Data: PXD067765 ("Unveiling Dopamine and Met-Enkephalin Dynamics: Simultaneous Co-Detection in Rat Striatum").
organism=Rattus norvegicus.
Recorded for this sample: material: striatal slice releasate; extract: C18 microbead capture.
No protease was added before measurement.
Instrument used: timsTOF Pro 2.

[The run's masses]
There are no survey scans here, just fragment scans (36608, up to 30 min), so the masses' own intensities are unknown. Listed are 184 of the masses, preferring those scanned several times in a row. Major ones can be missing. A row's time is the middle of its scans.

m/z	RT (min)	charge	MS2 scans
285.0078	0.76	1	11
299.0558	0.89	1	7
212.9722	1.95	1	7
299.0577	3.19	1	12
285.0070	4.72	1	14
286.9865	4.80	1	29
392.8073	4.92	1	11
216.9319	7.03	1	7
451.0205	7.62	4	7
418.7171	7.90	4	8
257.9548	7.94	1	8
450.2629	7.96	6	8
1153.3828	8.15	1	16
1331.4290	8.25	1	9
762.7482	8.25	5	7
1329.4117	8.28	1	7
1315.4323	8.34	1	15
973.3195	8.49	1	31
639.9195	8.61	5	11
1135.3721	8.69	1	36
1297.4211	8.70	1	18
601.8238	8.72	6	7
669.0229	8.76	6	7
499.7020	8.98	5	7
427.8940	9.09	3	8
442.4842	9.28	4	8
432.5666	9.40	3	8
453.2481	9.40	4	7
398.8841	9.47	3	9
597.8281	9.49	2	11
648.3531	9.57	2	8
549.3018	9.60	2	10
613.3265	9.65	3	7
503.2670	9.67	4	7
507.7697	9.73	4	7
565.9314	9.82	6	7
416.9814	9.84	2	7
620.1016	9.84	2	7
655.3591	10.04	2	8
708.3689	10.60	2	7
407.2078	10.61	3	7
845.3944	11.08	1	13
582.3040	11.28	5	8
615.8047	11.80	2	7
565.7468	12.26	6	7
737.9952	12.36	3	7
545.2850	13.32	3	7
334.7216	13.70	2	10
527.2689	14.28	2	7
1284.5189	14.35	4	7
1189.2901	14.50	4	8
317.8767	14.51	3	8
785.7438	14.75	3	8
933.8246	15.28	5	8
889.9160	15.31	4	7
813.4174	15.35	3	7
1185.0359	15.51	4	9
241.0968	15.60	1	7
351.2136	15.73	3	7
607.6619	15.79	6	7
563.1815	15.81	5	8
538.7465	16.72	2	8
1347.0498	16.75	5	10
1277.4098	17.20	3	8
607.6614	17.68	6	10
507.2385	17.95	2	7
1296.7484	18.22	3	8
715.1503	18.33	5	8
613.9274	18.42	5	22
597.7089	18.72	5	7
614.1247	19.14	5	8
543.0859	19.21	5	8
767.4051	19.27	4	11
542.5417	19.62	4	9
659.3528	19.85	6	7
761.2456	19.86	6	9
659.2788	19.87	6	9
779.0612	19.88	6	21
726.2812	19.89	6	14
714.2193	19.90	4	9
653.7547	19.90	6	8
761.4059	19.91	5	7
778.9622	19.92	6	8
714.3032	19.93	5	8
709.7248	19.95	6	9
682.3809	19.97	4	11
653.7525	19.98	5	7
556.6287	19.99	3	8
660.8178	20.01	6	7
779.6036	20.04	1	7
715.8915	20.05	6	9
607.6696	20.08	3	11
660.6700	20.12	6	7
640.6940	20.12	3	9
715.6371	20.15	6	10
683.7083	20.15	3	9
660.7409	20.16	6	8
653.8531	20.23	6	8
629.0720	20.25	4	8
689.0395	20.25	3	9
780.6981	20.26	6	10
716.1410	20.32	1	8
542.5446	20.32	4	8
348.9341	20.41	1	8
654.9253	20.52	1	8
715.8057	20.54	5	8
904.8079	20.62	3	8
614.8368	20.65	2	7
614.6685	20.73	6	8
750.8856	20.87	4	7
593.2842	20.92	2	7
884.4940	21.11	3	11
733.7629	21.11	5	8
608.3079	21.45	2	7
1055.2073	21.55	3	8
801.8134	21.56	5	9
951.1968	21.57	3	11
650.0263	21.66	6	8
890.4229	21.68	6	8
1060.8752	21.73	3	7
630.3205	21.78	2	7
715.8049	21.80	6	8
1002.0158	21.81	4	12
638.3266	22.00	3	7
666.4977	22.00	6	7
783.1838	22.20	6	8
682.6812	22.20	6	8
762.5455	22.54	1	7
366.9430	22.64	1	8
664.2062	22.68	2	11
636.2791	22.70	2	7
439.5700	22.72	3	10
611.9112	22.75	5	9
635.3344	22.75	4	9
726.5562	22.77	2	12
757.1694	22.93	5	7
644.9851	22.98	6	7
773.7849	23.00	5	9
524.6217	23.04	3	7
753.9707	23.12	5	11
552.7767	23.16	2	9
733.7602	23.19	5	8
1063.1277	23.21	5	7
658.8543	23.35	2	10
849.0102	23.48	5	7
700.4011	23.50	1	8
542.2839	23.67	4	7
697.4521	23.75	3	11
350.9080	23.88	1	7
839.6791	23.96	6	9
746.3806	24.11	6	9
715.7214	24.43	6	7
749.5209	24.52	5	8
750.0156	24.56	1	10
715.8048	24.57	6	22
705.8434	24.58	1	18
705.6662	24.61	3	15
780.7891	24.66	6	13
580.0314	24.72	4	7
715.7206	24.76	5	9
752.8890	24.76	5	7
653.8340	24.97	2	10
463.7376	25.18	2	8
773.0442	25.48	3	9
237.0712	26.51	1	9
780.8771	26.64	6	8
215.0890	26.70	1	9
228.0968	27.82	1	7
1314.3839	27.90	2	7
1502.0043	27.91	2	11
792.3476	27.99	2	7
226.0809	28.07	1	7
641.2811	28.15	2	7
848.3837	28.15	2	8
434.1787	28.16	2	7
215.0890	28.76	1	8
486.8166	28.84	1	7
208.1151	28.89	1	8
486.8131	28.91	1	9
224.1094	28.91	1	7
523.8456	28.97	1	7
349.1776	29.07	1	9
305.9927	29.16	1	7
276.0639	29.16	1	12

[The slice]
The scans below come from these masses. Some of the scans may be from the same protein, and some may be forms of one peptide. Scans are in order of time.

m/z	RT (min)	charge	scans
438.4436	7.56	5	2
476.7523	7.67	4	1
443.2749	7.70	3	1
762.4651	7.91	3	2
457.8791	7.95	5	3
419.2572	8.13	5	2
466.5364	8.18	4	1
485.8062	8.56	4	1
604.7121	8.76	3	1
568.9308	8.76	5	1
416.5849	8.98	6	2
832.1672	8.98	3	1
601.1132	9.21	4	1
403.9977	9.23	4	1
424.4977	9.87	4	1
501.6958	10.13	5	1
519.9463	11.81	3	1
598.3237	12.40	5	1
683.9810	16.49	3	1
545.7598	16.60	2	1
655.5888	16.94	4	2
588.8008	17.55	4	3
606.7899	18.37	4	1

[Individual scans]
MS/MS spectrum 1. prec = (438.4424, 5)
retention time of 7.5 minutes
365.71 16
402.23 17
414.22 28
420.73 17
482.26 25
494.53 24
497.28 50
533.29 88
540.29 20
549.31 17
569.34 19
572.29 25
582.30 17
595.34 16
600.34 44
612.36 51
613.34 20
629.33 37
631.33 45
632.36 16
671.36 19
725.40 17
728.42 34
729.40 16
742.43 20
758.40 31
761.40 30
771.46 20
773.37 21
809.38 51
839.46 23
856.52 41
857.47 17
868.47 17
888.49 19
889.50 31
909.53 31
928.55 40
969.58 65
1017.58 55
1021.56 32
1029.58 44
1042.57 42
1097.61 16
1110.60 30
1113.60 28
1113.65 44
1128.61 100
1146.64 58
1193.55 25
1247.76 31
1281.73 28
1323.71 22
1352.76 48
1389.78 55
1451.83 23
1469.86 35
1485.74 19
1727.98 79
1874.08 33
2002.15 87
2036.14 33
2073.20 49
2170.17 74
Ranked matches: {"DAKKEVKKDEKKEVKKEE": "99%"}
Explained peaks: 533.29 (y4+); 632.36 (y5+); 761.40 (y6+); 889.50 (y7+); 1017.58 (y8+); 1146.64 (y9+); 631.33 (y10++); 1389.78 (y11+); 1874.08 (y15+); 2002.15 (y16+); 2073.20 (y17+); 572.29 (b5+); 671.36 (b6+); 1042.57 (b9+); 595.34 (b15+++); 1128.61 (y9-H2O+); 1727.98 (y14-H2O+); 928.55 (y15-H2O++); 909.53 (b8-H2O+); 1281.73 (b11-H2O+)

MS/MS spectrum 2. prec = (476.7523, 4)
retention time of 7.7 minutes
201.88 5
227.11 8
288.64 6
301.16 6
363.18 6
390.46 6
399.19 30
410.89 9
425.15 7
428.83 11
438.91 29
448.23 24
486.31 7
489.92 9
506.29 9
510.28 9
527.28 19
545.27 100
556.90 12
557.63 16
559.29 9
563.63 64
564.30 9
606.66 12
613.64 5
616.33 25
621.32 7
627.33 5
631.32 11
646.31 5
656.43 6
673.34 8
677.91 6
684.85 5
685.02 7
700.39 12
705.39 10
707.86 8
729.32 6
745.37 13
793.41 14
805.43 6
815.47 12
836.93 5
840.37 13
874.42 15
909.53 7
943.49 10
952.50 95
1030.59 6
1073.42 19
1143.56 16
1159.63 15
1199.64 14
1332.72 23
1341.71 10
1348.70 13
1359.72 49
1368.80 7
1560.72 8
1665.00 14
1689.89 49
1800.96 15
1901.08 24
Ranked matches: {"SKSVRKESKEEAPEATK": "99%"}
Explained peaks: 448.23 (y4+); 616.33 (y6+); 745.37 (y7+); 874.42 (y8+); 545.27 (y10++); 563.63 (y15+++); 815.47 (b7+); 1030.59 (b9+); 1159.63 (b10+); 1359.72 (b12+); 793.41 (b14++); 527.28 (y5-H2O+); 1341.71 (b12-H2O+); 952.50 (precursor++); 399.19 (PEAT internal)

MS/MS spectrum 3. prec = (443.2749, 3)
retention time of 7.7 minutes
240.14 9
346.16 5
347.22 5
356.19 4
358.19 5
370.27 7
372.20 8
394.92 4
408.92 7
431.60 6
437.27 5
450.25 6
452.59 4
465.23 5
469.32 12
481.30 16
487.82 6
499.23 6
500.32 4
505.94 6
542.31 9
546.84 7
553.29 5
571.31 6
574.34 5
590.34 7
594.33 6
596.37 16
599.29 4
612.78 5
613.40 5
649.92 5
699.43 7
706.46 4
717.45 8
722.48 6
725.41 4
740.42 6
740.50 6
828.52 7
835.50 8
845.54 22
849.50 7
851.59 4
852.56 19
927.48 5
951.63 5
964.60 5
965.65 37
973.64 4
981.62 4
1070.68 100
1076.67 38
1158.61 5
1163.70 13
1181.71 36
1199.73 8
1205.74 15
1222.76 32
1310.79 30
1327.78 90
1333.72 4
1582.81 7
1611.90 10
Ranked matches: {"KEPKKEIKKIS": "95%"}
Explained peaks: 347.22 (y3+); 717.45 (y6+); 845.54 (y7+); 973.64 (y8+); 1070.68 (y9+); 1199.73 (y10+); 740.42 (b6+); 981.62 (b8+); 1222.76 (b10+); 699.43 (y6-H2O+); 828.52 (y7-NH3+); 1181.71 (y10-H2O+); 240.14 (b2-H2O+); 835.50 (b7-H2O+); 546.84 (b9-NH3++); 1205.74 (b10-NH3+); 437.27 (precursor-H2O+++); 596.37 (PKKEI internal)

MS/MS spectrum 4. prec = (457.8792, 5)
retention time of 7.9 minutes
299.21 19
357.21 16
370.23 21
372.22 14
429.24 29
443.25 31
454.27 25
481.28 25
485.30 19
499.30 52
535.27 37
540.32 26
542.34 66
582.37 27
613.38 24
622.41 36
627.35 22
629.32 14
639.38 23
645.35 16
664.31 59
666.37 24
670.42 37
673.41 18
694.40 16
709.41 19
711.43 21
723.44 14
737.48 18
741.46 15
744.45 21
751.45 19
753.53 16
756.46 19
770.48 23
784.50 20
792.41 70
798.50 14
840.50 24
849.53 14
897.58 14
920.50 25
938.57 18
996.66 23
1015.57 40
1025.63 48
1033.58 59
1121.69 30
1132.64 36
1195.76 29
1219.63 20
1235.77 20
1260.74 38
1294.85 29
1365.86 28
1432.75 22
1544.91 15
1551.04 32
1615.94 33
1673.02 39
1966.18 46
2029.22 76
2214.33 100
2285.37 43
Ranked matches: {"AGKLKDKGKVKVIKKEGKTTE": "99%"}
Explained peaks: 535.27 (y5+); 664.31 (y6+); 792.41 (y7+); 920.50 (y8+); 1033.58 (y9+); 1132.64 (y10+); 1260.74 (y11+); 744.45 (y13++); 1544.91 (y14+); 1673.02 (y15+); 639.38 (y17+++); 2029.22 (y18+); 2214.33 (y20+); 741.46 (b7+); 1025.63 (b10+); 1365.86 (b13+); 1015.57 (y9-H2O+); 723.44 (b7-H2O+); 1235.77 (b12-NH3+); 454.27 (precursor-H2O^5); 2285.37 (precursor+); 299.21 (GKL internal); 357.21 (LKD internal); 372.22 (KDK internal); 429.24 (KDKG internal); 443.25 (KKEG internal)

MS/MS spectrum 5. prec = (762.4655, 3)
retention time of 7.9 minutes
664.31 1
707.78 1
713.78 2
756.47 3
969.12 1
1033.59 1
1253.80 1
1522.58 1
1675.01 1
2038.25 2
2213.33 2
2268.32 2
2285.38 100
Ranked matches: {"AGKLKDKGKVKVIKKEGKTTE": "60%"}
Explained peaks: 664.31 (y6+); 1033.59 (y9+); 756.47 (precursor-H2O+++); 2285.38 (precursor+)

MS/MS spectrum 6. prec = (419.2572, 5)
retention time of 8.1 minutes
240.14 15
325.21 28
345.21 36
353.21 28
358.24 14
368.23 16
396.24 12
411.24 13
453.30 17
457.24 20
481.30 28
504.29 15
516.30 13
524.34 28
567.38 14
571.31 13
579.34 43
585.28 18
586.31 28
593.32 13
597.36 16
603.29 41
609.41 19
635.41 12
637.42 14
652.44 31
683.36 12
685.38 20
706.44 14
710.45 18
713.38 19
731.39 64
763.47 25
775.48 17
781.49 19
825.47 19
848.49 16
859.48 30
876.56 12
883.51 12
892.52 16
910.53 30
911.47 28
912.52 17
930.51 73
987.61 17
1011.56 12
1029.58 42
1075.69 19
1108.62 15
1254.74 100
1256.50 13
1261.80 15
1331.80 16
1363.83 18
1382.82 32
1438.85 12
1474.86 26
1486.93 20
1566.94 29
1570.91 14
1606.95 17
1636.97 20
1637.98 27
Ranked matches: {"TKKPAALKPKVAKKEEPTK": "99%"}
Explained peaks: 345.21 (y3+); 603.29 (y5+); 731.39 (y6+); 859.48 (y7+); 930.51 (y8+); 1029.58 (y9+); 579.34 (y10++); 1254.74 (y11+); 1382.82 (y12+); 1566.94 (y14+); 1637.98 (y15+); 358.24 (b3+); 597.36 (b6+); 710.45 (b7+); 585.28 (y5-H2O+); 713.38 (y6-H2O+); 912.52 (y8-H2O+); 1011.56 (y9-H2O+); 987.61 (y18-NH3++); 353.21 (PAAL internal); 524.34 (PKVAK internal); 652.44 (PKVAKK internal)

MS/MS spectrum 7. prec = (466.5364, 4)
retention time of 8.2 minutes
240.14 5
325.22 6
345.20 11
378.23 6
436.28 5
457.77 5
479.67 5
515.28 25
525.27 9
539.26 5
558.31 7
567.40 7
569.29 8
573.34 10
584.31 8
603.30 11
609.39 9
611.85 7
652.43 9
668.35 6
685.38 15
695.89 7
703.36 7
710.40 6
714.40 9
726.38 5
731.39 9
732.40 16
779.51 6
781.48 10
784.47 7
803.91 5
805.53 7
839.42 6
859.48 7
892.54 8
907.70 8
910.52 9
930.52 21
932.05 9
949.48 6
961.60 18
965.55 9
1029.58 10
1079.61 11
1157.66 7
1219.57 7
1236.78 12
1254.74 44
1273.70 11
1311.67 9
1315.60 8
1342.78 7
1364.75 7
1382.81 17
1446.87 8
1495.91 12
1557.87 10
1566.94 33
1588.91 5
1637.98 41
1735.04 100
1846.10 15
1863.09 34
Against scan 6, this peptide measures about 229.13 Da lighter. The peaks in common include scan 6's y6+, y7+, y8+, y9+, y11+, y12+, y14+ and y15+.
Ranked matches: {"KPAALKPKVAKKEEPTK": "99%"}
Explained peaks: 345.20 (y3+); 603.30 (y5+); 731.39 (y6+); 859.48 (y7+); 930.52 (y8+); 1029.58 (y9+); 515.28 (y9++); 1157.66 (y10+); 1254.74 (y11+); 1382.81 (y12+); 1495.91 (y13+); 1566.94 (y14+); 1637.98 (y15+); 1735.04 (y16+); 609.39 (b6+); 325.22 (PKV internal)

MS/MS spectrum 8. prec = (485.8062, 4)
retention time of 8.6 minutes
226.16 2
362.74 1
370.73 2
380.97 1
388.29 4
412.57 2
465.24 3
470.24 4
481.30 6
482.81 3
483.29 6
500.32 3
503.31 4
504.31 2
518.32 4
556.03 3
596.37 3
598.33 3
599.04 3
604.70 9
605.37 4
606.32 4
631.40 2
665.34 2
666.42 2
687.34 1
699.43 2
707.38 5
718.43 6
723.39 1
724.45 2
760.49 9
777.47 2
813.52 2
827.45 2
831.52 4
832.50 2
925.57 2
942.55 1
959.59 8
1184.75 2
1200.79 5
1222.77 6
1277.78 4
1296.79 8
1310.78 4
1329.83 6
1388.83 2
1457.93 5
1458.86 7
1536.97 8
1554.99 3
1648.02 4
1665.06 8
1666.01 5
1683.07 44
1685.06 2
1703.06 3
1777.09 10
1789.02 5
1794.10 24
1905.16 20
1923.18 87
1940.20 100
Against scan 3, this peptide measures about 612.39 Da heavier. Recurring here: scan 3's b10+. Shifted by that mass: that scan's y3+ to 959.59 (y8+ here), y6+ to 1329.83 (y11+ here), y7+ to 1457.93 (y12+ here), y9+ to 1683.07 (y14+ here).
Ranked matches: {"KEPKKEIKKISKDIKK": "99%"}
Explained peaks: 388.29 (y3+); 503.31 (y4+); 631.40 (y5+); 718.43 (y6+); 831.52 (y7+); 959.59 (y8+); 1200.79 (y10+); 1329.83 (y11+); 1457.93 (y12+); 1683.07 (y14+); 604.70 (y15+++); 483.29 (b4+); 1222.77 (b10+); 518.32 (b13+++); 1666.01 (b14+); 1794.10 (b15+); 813.52 (y7-H2O+); 1665.06 (y14-H2O+); 723.39 (b6-NH3+); 1648.02 (b14-H2O+); 1777.09 (b15-NH3+); 481.30 (precursor-H2O++++); 1940.20 (precursor+); 596.37 (PKKEI internal); 504.31 (y4+ iso1)

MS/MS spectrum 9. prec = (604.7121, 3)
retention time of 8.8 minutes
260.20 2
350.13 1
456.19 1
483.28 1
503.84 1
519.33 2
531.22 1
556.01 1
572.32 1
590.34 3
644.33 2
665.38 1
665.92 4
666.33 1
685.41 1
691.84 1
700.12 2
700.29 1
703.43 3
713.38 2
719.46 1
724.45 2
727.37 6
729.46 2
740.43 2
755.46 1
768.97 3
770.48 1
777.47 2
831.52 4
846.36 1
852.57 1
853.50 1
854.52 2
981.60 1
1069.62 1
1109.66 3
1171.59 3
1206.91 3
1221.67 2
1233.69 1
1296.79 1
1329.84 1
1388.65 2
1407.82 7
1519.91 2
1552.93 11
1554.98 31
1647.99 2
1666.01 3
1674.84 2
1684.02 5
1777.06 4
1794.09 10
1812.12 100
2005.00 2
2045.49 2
Against scan 8, this peptide measures about 128.08 Da lighter. The peaks in common include that scan's b4+ and b14+. Shifted by that mass: scan 8's y7+ to 703.43 (y6+ here), y8+ to 831.52 (y7+ here), y12+ to 1329.84 (y11+ here), y14+ to 1554.98 (y13+ here).
Ranked matches: {"KEPKKEIKKISKDIK": "99%"}
Explained peaks: 260.20 (y2+); 590.34 (y5+); 703.43 (y6+); 831.52 (y7+); 1329.84 (y11+); 729.46 (y12++); 1554.98 (y13+); 1684.02 (y14+); 483.28 (b4+); 740.43 (b6+); 853.50 (b7+); 981.60 (b8+); 719.46 (b12++); 1552.93 (b13+); 1666.01 (b14+); 572.32 (y5-H2O+); 685.41 (y6-H2O+); 768.97 (y13-H2O++); 1647.99 (b14-H2O+); 1812.12 (precursor+)

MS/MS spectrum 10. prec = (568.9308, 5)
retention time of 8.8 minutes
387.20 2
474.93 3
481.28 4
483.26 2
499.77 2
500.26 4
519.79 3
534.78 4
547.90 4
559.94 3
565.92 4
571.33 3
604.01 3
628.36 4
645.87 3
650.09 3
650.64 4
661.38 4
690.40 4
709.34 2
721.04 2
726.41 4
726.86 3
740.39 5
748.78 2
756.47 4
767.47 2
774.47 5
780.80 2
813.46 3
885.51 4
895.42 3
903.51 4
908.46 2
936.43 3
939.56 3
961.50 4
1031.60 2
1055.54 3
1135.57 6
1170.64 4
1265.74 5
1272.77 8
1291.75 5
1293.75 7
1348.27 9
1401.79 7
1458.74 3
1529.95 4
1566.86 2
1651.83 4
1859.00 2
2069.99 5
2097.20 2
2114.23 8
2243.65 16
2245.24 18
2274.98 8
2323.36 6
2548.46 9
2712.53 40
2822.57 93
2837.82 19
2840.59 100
Ranked matches: {"KDEKPKKEEAKKEIKKEIKKEEK": "90%"}
Explained peaks: 661.38 (y5+); 774.47 (y6+); 903.51 (y7+); 1031.60 (y8+); 1272.77 (y10+); 1401.79 (y11+); 1529.95 (y12+); 780.80 (y19+++); 2712.53 (y22+); 726.41 (b6+); 604.01 (b15+++); 387.20 (y3-H2O+); 756.47 (y6-H2O+); 885.51 (y7-H2O+); 571.33 (y9-H2O++); 628.36 (y10-NH3++); 2097.20 (y17-H2O+); 2323.36 (y19-NH3+); 1348.27 (y22-NH3++); 483.26 (b4-H2O+); 1293.75 (b11-H2O+); 2548.46 (b21-NH3+)

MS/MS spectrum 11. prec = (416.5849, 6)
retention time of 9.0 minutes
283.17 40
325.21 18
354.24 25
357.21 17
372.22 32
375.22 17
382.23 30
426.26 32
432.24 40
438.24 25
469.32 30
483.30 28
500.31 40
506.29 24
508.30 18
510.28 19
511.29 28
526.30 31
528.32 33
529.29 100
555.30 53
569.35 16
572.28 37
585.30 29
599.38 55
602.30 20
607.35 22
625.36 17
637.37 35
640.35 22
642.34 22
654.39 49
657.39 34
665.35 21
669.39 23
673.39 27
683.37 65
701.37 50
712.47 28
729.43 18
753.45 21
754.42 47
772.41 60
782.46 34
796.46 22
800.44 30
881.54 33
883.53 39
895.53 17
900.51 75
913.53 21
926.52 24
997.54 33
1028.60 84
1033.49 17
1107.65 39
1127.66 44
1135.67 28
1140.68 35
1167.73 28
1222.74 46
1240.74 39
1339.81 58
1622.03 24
Ranked matches: {"KTPKVESKEKVIVKKDKPGKVE": "90%"}
Explained peaks: 375.22 (y3+); 432.24 (y4+); 529.29 (y5+); 657.39 (y6+); 772.41 (y7+); 900.51 (y8+); 1028.60 (y9+); 1127.66 (y10+); 1240.74 (y11+); 1339.81 (y12+); 357.21 (y3-H2O+); 511.29 (y5-H2O+); 640.35 (y6-NH3+); 506.29 (y9-NH3++); 1222.74 (y11-H2O+); 283.17 (KPG internal); 372.22 (KKD internal); 382.23 (PGKV internal); 500.31 (KKDK internal); 669.39 (PKVESK internal)

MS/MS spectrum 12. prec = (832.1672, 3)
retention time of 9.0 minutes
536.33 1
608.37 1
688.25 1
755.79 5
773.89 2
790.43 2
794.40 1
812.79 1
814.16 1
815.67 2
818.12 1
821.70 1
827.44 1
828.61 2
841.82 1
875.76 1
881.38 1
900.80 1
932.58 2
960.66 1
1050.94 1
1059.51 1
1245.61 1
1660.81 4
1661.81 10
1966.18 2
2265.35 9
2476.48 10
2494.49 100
Ranked matches: {"KTPKVESKEKVIVKKDKPGKVE": "60%"}
Explained peaks: 2265.35 (y20+); 755.79 (y20+++); 1966.18 (b17+); 2494.49 (precursor+)

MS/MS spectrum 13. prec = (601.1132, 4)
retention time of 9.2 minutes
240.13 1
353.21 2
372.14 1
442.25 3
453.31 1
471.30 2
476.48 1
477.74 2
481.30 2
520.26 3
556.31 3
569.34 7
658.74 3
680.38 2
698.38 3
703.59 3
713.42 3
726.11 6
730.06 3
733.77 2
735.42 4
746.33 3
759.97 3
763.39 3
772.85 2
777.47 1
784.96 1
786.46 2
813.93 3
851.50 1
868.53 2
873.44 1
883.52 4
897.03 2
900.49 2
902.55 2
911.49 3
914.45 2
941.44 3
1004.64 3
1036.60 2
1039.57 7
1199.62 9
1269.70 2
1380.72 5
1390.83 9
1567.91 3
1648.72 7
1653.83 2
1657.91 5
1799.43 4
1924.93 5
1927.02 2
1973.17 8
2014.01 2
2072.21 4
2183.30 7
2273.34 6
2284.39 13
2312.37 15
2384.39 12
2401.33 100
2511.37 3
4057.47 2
Relative to scan 7, the neutral mass is about 538.31 Da heavier. Shifted by that mass: scan 7's y3+ to 883.52 (y8+ here), y6+ to 1269.70 (y11+ here), y9+ to 1567.91 (y14+ here), y16+ to 2273.34 (y21+ here).
Ranked matches: {"KPAALKPKVAKKEEPTKKEPIA": "99%"}
Explained peaks: 786.46 (y7+); 883.52 (y8+); 442.25 (y8++); 1269.70 (y11+); 1567.91 (y14+); 897.03 (y16++); 726.11 (y20+++); 2273.34 (y21+); 481.30 (b5+); 1004.64 (b10+); 759.97 (b14++); 1973.17 (b18+); 733.77 (b20+++); 2312.37 (b21+); 1380.72 (y12-NH3+); 453.31 (a5+); 2284.39 (a21+)

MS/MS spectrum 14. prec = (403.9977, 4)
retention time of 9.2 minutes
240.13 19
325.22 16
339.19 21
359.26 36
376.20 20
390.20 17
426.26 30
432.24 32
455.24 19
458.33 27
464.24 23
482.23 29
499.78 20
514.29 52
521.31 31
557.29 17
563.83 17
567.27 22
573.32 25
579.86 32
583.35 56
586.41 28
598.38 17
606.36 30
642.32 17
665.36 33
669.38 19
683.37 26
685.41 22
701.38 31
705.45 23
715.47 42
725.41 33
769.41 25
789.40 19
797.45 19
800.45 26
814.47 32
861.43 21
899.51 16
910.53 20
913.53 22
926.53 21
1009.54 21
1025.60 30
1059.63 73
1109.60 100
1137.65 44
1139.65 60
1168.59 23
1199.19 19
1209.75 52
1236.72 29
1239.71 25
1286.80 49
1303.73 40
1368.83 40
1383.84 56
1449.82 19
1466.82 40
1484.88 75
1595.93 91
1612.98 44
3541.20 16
Ranked matches: {"KTPKVESKEKVIVK": "99%"}
Explained peaks: 359.26 (y3+); 458.33 (y4+); 586.41 (y5+); 715.47 (y6+); 1059.63 (y9+); 579.86 (y10++); 1286.80 (y11+); 1383.84 (y12+); 1484.88 (y13+); 514.29 (b9++); 1466.82 (b13+); 913.53 (y8-NH3+); 521.31 (y9-H2O++); 1009.54 (b9-H2O+); 1137.65 (b10-H2O+); 1236.72 (b11-H2O+); 1449.82 (b13-NH3+); 725.41 (b13-NH3++); 1612.98 (precursor+); 325.22 (PKV internal); 426.26 (TPKV internal); 669.38 (PKVESK internal)

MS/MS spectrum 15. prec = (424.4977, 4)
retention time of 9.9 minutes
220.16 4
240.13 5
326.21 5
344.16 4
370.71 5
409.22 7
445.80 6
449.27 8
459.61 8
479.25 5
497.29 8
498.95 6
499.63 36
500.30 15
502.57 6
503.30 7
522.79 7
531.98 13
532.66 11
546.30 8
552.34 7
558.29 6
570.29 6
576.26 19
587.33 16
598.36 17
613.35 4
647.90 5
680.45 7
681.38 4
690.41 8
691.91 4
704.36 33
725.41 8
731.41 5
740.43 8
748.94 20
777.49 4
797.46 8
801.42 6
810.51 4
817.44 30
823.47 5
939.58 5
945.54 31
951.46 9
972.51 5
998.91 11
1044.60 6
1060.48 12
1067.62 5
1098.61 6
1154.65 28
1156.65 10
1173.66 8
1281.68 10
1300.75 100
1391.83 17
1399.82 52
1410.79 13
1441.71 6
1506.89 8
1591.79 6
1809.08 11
Ranked matches: {"TPPVKQVKLKQRADS": "99%"}
Explained peaks: 576.26 (y5+); 704.36 (y6+); 817.44 (y7+); 409.22 (y7++); 945.54 (y8+); 1044.60 (y9+); 1300.75 (y11+); 1399.82 (y12+); 748.94 (y13++); 499.63 (y13+++); 797.46 (y14++); 531.98 (y14+++); 1154.65 (y10-H2O+); 691.91 (y12-NH3++); 740.43 (y13-NH3++); 552.34 (PVKQV internal)

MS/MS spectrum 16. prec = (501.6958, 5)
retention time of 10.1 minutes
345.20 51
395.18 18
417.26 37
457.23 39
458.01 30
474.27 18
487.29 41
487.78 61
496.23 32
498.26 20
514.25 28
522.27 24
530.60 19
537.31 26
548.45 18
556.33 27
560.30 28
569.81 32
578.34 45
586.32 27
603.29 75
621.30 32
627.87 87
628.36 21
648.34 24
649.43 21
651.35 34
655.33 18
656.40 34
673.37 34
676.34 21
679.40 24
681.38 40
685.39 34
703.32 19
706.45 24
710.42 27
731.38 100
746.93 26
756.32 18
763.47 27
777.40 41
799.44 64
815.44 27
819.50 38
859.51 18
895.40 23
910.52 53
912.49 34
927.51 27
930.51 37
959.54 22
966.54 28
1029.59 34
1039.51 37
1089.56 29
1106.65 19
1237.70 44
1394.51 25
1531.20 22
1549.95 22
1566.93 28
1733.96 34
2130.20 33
Relative to scan 6, this peptide measures about 412.19 Da heavier. The peaks in common include scan 6's y3+, y5+, y6+, y8+, y9+ and y14+.
Ranked matches: {"PLSDTKKPAALKPKVAKKEEPTK": "99%"}
Explained peaks: 345.20 (y3+); 603.29 (y5+); 731.38 (y6+); 859.51 (y7+); 930.51 (y8+); 1029.59 (y9+); 627.87 (y11++); 1566.93 (y14+); 819.50 (y15++); 514.25 (b5+); 457.23 (y4-NH3+); 912.49 (y8-H2O+); 1237.70 (y11-NH3+); 1549.95 (y14-NH3+); 395.18 (b4-H2O+); 496.23 (b5-H2O+); 628.36 (y11++ iso1)

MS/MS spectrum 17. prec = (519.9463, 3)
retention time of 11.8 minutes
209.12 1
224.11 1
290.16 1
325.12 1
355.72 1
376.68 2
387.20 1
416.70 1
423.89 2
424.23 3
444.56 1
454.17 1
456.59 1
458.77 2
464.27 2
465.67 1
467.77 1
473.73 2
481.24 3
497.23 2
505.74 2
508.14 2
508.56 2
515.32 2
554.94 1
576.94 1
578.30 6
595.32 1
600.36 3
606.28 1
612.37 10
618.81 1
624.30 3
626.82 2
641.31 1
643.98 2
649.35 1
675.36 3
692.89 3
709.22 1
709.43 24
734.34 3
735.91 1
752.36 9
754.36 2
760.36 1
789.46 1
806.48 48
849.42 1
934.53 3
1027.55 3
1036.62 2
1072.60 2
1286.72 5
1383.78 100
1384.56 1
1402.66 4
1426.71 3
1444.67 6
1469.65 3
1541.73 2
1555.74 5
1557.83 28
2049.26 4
Ranked matches: {"SSPSKHQPPPIRNL": "99%"}
Explained peaks: 515.32 (y4+); 612.37 (y5+); 709.43 (y6+); 806.48 (y7+); 934.53 (y8+); 467.77 (y8++); 600.36 (y10++); 1286.72 (y11+); 1383.78 (y12+); 735.91 (y13++); 624.30 (b6+); 752.36 (b7+); 376.68 (b7++); 849.42 (b8+); 473.73 (b9++); 1426.71 (b13+); 789.46 (y7-NH3+); 606.28 (b6-H2O+); 734.34 (b7-H2O+); 416.70 (b8-NH3++); 1557.83 (precursor+); 481.24 (SKHQ internal); 578.30 (PSKHQ internal); 675.36 (PSKHQP internal)

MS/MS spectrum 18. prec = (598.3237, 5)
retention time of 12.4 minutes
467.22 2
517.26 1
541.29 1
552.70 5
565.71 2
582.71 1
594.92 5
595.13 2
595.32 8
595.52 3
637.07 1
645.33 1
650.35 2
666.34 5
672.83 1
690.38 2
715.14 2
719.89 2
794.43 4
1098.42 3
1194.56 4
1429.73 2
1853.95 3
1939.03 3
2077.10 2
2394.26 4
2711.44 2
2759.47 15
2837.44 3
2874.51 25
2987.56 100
Ranked matches: {"LDGPKELSRREREEIEKQKAKERY": "90%"}
Explained peaks: 467.22 (y3+); 595.32 (y4+); 666.34 (y5+); 794.43 (y6+); 2759.47 (y22+); 552.70 (y22^5); 2874.51 (y23+); 594.92 (precursor-NH3^5); 2987.56 (precursor+)

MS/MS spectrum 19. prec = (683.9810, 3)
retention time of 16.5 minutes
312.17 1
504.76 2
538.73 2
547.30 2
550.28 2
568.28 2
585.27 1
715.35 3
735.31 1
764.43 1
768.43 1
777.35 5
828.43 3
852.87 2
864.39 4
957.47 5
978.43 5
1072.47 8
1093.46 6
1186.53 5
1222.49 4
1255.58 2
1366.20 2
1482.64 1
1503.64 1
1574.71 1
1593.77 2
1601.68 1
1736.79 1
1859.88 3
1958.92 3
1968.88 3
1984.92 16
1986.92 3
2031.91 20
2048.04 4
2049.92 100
Ranked matches: {"(+42.01)-M(+15.99)IKHFLEDNSDDAELSK": "98%"}
Explained peaks: 547.30 (y5+); 777.35 (y7+); 864.39 (y8+); 978.43 (y9+); 1093.46 (y10+); 1222.49 (y11+); 1482.64 (y13+); 568.28 (b4+); 715.35 (b5+); 828.43 (b6+); 957.47 (b7+); 1186.53 (b9+); 1503.64 (b12+); 1601.68 (y14-H2O+); 550.28 (b4-H2O+); 764.43 (b6-CH4SO+); 585.27 (b9-NH3++); 1255.58 (b10-H2O+); 2049.92 (precursor+)

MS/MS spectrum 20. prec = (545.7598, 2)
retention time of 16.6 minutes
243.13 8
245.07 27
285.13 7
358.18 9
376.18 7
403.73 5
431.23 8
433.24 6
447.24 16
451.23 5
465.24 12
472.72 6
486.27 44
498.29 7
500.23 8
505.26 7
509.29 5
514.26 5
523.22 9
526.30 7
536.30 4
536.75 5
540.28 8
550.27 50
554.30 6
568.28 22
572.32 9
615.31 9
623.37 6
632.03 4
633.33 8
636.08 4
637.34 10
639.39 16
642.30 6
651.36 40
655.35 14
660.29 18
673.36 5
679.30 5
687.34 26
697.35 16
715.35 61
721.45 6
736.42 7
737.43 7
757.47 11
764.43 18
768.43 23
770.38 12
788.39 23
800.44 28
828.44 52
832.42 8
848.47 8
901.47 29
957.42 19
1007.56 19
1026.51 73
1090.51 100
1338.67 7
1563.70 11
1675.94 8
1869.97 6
Compared with scan 19, the neutral mass is about 959.42 Da lighter. Recurring here: that scan's b4+, b5+ and b6+. Moved by the same mass: that scan's y13+ to 523.22 (y4+ here).
Ranked matches: {"(+42.01)-M(+15.99)IKHFLED": "98%"}
Explained peaks: 376.18 (y3+); 523.22 (y4+); 660.29 (y5+); 788.39 (y6+); 901.47 (y7+); 451.23 (y7++); 431.23 (b3+); 568.28 (b4+); 715.35 (b5+); 358.18 (b5++); 828.44 (b6+); 245.07 (y2-H2O+); 642.30 (y5-H2O+); 770.38 (y6-H2O+); 285.13 (b2-H2O+); 550.27 (b4-H2O+); 651.36 (b5-CH4SO+); 697.35 (b5-H2O+); 764.43 (b6-CH4SO+); 540.28 (a4+); 800.44 (a6+); 536.75 (precursor-H2O++); 1090.51 (precursor+); 526.30 (IKHF internal)

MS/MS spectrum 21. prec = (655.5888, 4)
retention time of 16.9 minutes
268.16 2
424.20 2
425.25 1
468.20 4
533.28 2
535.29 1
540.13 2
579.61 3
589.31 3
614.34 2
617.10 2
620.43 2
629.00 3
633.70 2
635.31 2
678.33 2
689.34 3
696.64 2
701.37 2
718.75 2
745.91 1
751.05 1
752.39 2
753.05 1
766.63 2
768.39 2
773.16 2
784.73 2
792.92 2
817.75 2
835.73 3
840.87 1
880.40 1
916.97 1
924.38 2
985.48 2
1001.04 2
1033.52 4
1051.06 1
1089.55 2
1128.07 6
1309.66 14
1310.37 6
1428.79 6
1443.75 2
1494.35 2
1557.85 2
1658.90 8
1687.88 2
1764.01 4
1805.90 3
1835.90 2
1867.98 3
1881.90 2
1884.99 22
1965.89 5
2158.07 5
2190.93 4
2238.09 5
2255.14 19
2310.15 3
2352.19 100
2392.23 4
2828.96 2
Ranked matches: {"PAVPPGTDPETEKLIREKDEELR": "90%"}
Explained peaks: 1428.79 (y11+); 1557.85 (y12+); 1658.90 (y13+); 1884.99 (y15+); 629.00 (y15+++); 1051.06 (y17++); 2158.07 (y18+); 2255.14 (y19+); 1128.07 (y19++); 752.39 (y19+++); 2352.19 (y20+); 784.73 (y20+++); 817.75 (y21+++); 268.16 (b3+); 1867.98 (y15-NH3+); 2238.09 (y19-NH3+); 468.20 (PPGTD internal)

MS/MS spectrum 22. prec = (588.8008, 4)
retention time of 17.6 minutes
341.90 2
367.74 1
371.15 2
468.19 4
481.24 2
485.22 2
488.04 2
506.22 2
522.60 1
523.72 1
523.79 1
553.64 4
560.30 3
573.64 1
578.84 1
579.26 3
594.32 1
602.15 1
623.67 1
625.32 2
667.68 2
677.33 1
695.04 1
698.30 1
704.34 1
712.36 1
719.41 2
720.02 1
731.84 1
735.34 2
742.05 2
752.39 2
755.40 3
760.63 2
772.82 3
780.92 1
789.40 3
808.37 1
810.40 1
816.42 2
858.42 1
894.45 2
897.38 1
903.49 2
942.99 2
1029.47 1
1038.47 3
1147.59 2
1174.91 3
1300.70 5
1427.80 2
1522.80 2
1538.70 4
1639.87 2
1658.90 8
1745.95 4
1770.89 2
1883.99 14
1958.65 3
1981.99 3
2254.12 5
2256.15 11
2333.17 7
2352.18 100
Ranked matches: {"PPGTDPETEKLIREKDEELR": "90%"}
Explained peaks: 789.40 (y6+); 594.32 (y9++); 1300.70 (y10+); 1658.90 (y13+); 553.64 (y13+++); 894.45 (y14++); 942.99 (y15++); 720.02 (y18+++); 752.39 (y19+++); 468.19 (b5+); 1770.89 (y14-NH3+); 1981.99 (y16-H2O+); 1147.59 (b11-H2O+); 2352.18 (precursor+)

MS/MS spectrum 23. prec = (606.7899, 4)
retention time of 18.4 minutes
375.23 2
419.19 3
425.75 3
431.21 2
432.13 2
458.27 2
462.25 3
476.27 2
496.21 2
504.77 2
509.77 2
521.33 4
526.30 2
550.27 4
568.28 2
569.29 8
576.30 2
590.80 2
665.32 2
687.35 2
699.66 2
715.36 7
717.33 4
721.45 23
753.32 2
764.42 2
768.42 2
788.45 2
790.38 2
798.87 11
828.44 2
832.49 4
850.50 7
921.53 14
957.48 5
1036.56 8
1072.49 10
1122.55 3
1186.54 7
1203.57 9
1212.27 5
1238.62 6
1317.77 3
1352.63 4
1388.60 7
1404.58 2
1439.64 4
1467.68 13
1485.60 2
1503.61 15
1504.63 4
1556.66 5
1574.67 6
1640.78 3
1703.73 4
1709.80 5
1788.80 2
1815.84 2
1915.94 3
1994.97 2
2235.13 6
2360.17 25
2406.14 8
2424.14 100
Compared with scan 19, the neutral mass is about 374.21 Da heavier. Shared peaks include that scan's b4+, b5+, b6+, b7+, b9+ and b12+. Shifted by that mass: that scan's y5+ to 921.53 (y8+ here), y8+ to 1238.62 (y11+ here), y9+ to 1352.63 (y12+ here), y10+ to 1467.68 (y13+ here).
Ranked matches: {"(+42.01)-M(+15.99)IKHFLEDNSDDAELSKFVK": "98%"}
Explained peaks: 521.33 (y4+); 721.45 (y6+); 850.50 (y7+); 425.75 (y7++); 921.53 (y8+); 1036.56 (y9+); 576.30 (y10++); 1238.62 (y11+); 1352.63 (y12+); 1467.68 (y13+); 798.87 (y14++); 1709.80 (y15+); 665.32 (y17+++); 2235.13 (y19+); 568.28 (b4+); 715.36 (b5+); 828.44 (b6+); 957.48 (b7+); 1072.49 (b8+); 1186.54 (b9+); 1388.60 (b11+); 1503.61 (b12+); 1574.67 (b13+); 1703.73 (b14+); 375.23 (y3-H2O+); 832.49 (y7-H2O+); 509.77 (y9-H2O++); 790.38 (y14-NH3++); 550.27 (b4-H2O+); 1122.55 (b9-CH4SO+); 1439.64 (b12-CH4SO+); 1485.60 (b12-H2O+); 1556.66 (b13-H2O+); 590.80 (precursor-CH4SO++++); 2424.14 (precursor+); 432.13 (DNSD internal); 476.27 (LSKF internal); 526.30 (IKHF internal); 1504.63 (b12+ iso1)

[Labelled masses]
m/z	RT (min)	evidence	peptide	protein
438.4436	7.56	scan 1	DAKKEVKKDEKKEVKKEE	Map1b
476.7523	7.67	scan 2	SKSVRKESKEEAPEATK	Map1b
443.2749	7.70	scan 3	KEPKKEIKKIS	Map1b
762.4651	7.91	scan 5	AGKLKDKGKVKVIKKEGKTTE (uncertain)	Map1b, if the peptide is right
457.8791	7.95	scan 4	AGKLKDKGKVKVIKKEGKTTE	Map1b
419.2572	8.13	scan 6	TKKPAALKPKVAKKEEPTK	Map1b
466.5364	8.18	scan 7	KPAALKPKVAKKEEPTK	Map1b
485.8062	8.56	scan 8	KEPKKEIKKISKDIKK	Map1b
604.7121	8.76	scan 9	KEPKKEIKKISKDIK	Map1b
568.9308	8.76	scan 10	KDEKPKKEEAKKEIKKEIKKEEK	Map1b
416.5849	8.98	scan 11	KTPKVESKEKVIVKKDKPGKVE	Map1b
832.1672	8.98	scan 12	KTPKVESKEKVIVKKDKPGKVE (uncertain)	Map1b, if the peptide is right
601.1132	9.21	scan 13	KPAALKPKVAKKEEPTKKEPIA	Map1b
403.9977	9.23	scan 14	KTPKVESKEKVIVK	Map1b
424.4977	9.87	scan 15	TPPVKQVKLKQRADS	Map1b
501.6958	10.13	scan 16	PLSDTKKPAALKPKVAKKEEPTK	Map1b
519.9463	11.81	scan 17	SSPSKHQPPPIRNL	Crmp1
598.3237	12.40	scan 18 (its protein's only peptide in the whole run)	LDGPKELSRREREEIEKQKAKERY	Pdap1 (rests on one peptide)
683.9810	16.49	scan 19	(+42.01)-M(+15.99)IKHFLEDNSDDAELSK	Septin4
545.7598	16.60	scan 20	(+42.01)-M(+15.99)IKHFLED	Septin4
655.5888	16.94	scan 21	PAVPPGTDPETEKLIREKDEELR	Septin4
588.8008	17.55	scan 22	PPGTDPETEKLIREKDEELR	Septin4
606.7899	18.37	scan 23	(+42.01)-M(+15.99)IKHFLEDNSDDAELSKFVK	Septin4

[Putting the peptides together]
- Scans 1, 2, 3, 4, 6, 7, 8, 9, 10, 11, 13, 14, 15 and 16: 14 peptides of Microtubule-associated protein 1B (Map1b, P15205). These scans cover residues 527-541, 554-570, 576-597, 669-691, 706-739 and 742-790 of its 2461 residues. Scans 5 and 12 may belong here too.
- Scans 19, 20, 21, 22 and 23: 5 peptides of Septin-4 (Septin4, A0A096MJN4). These scans cover residues 1-20 and 420-442 of its 459 residues.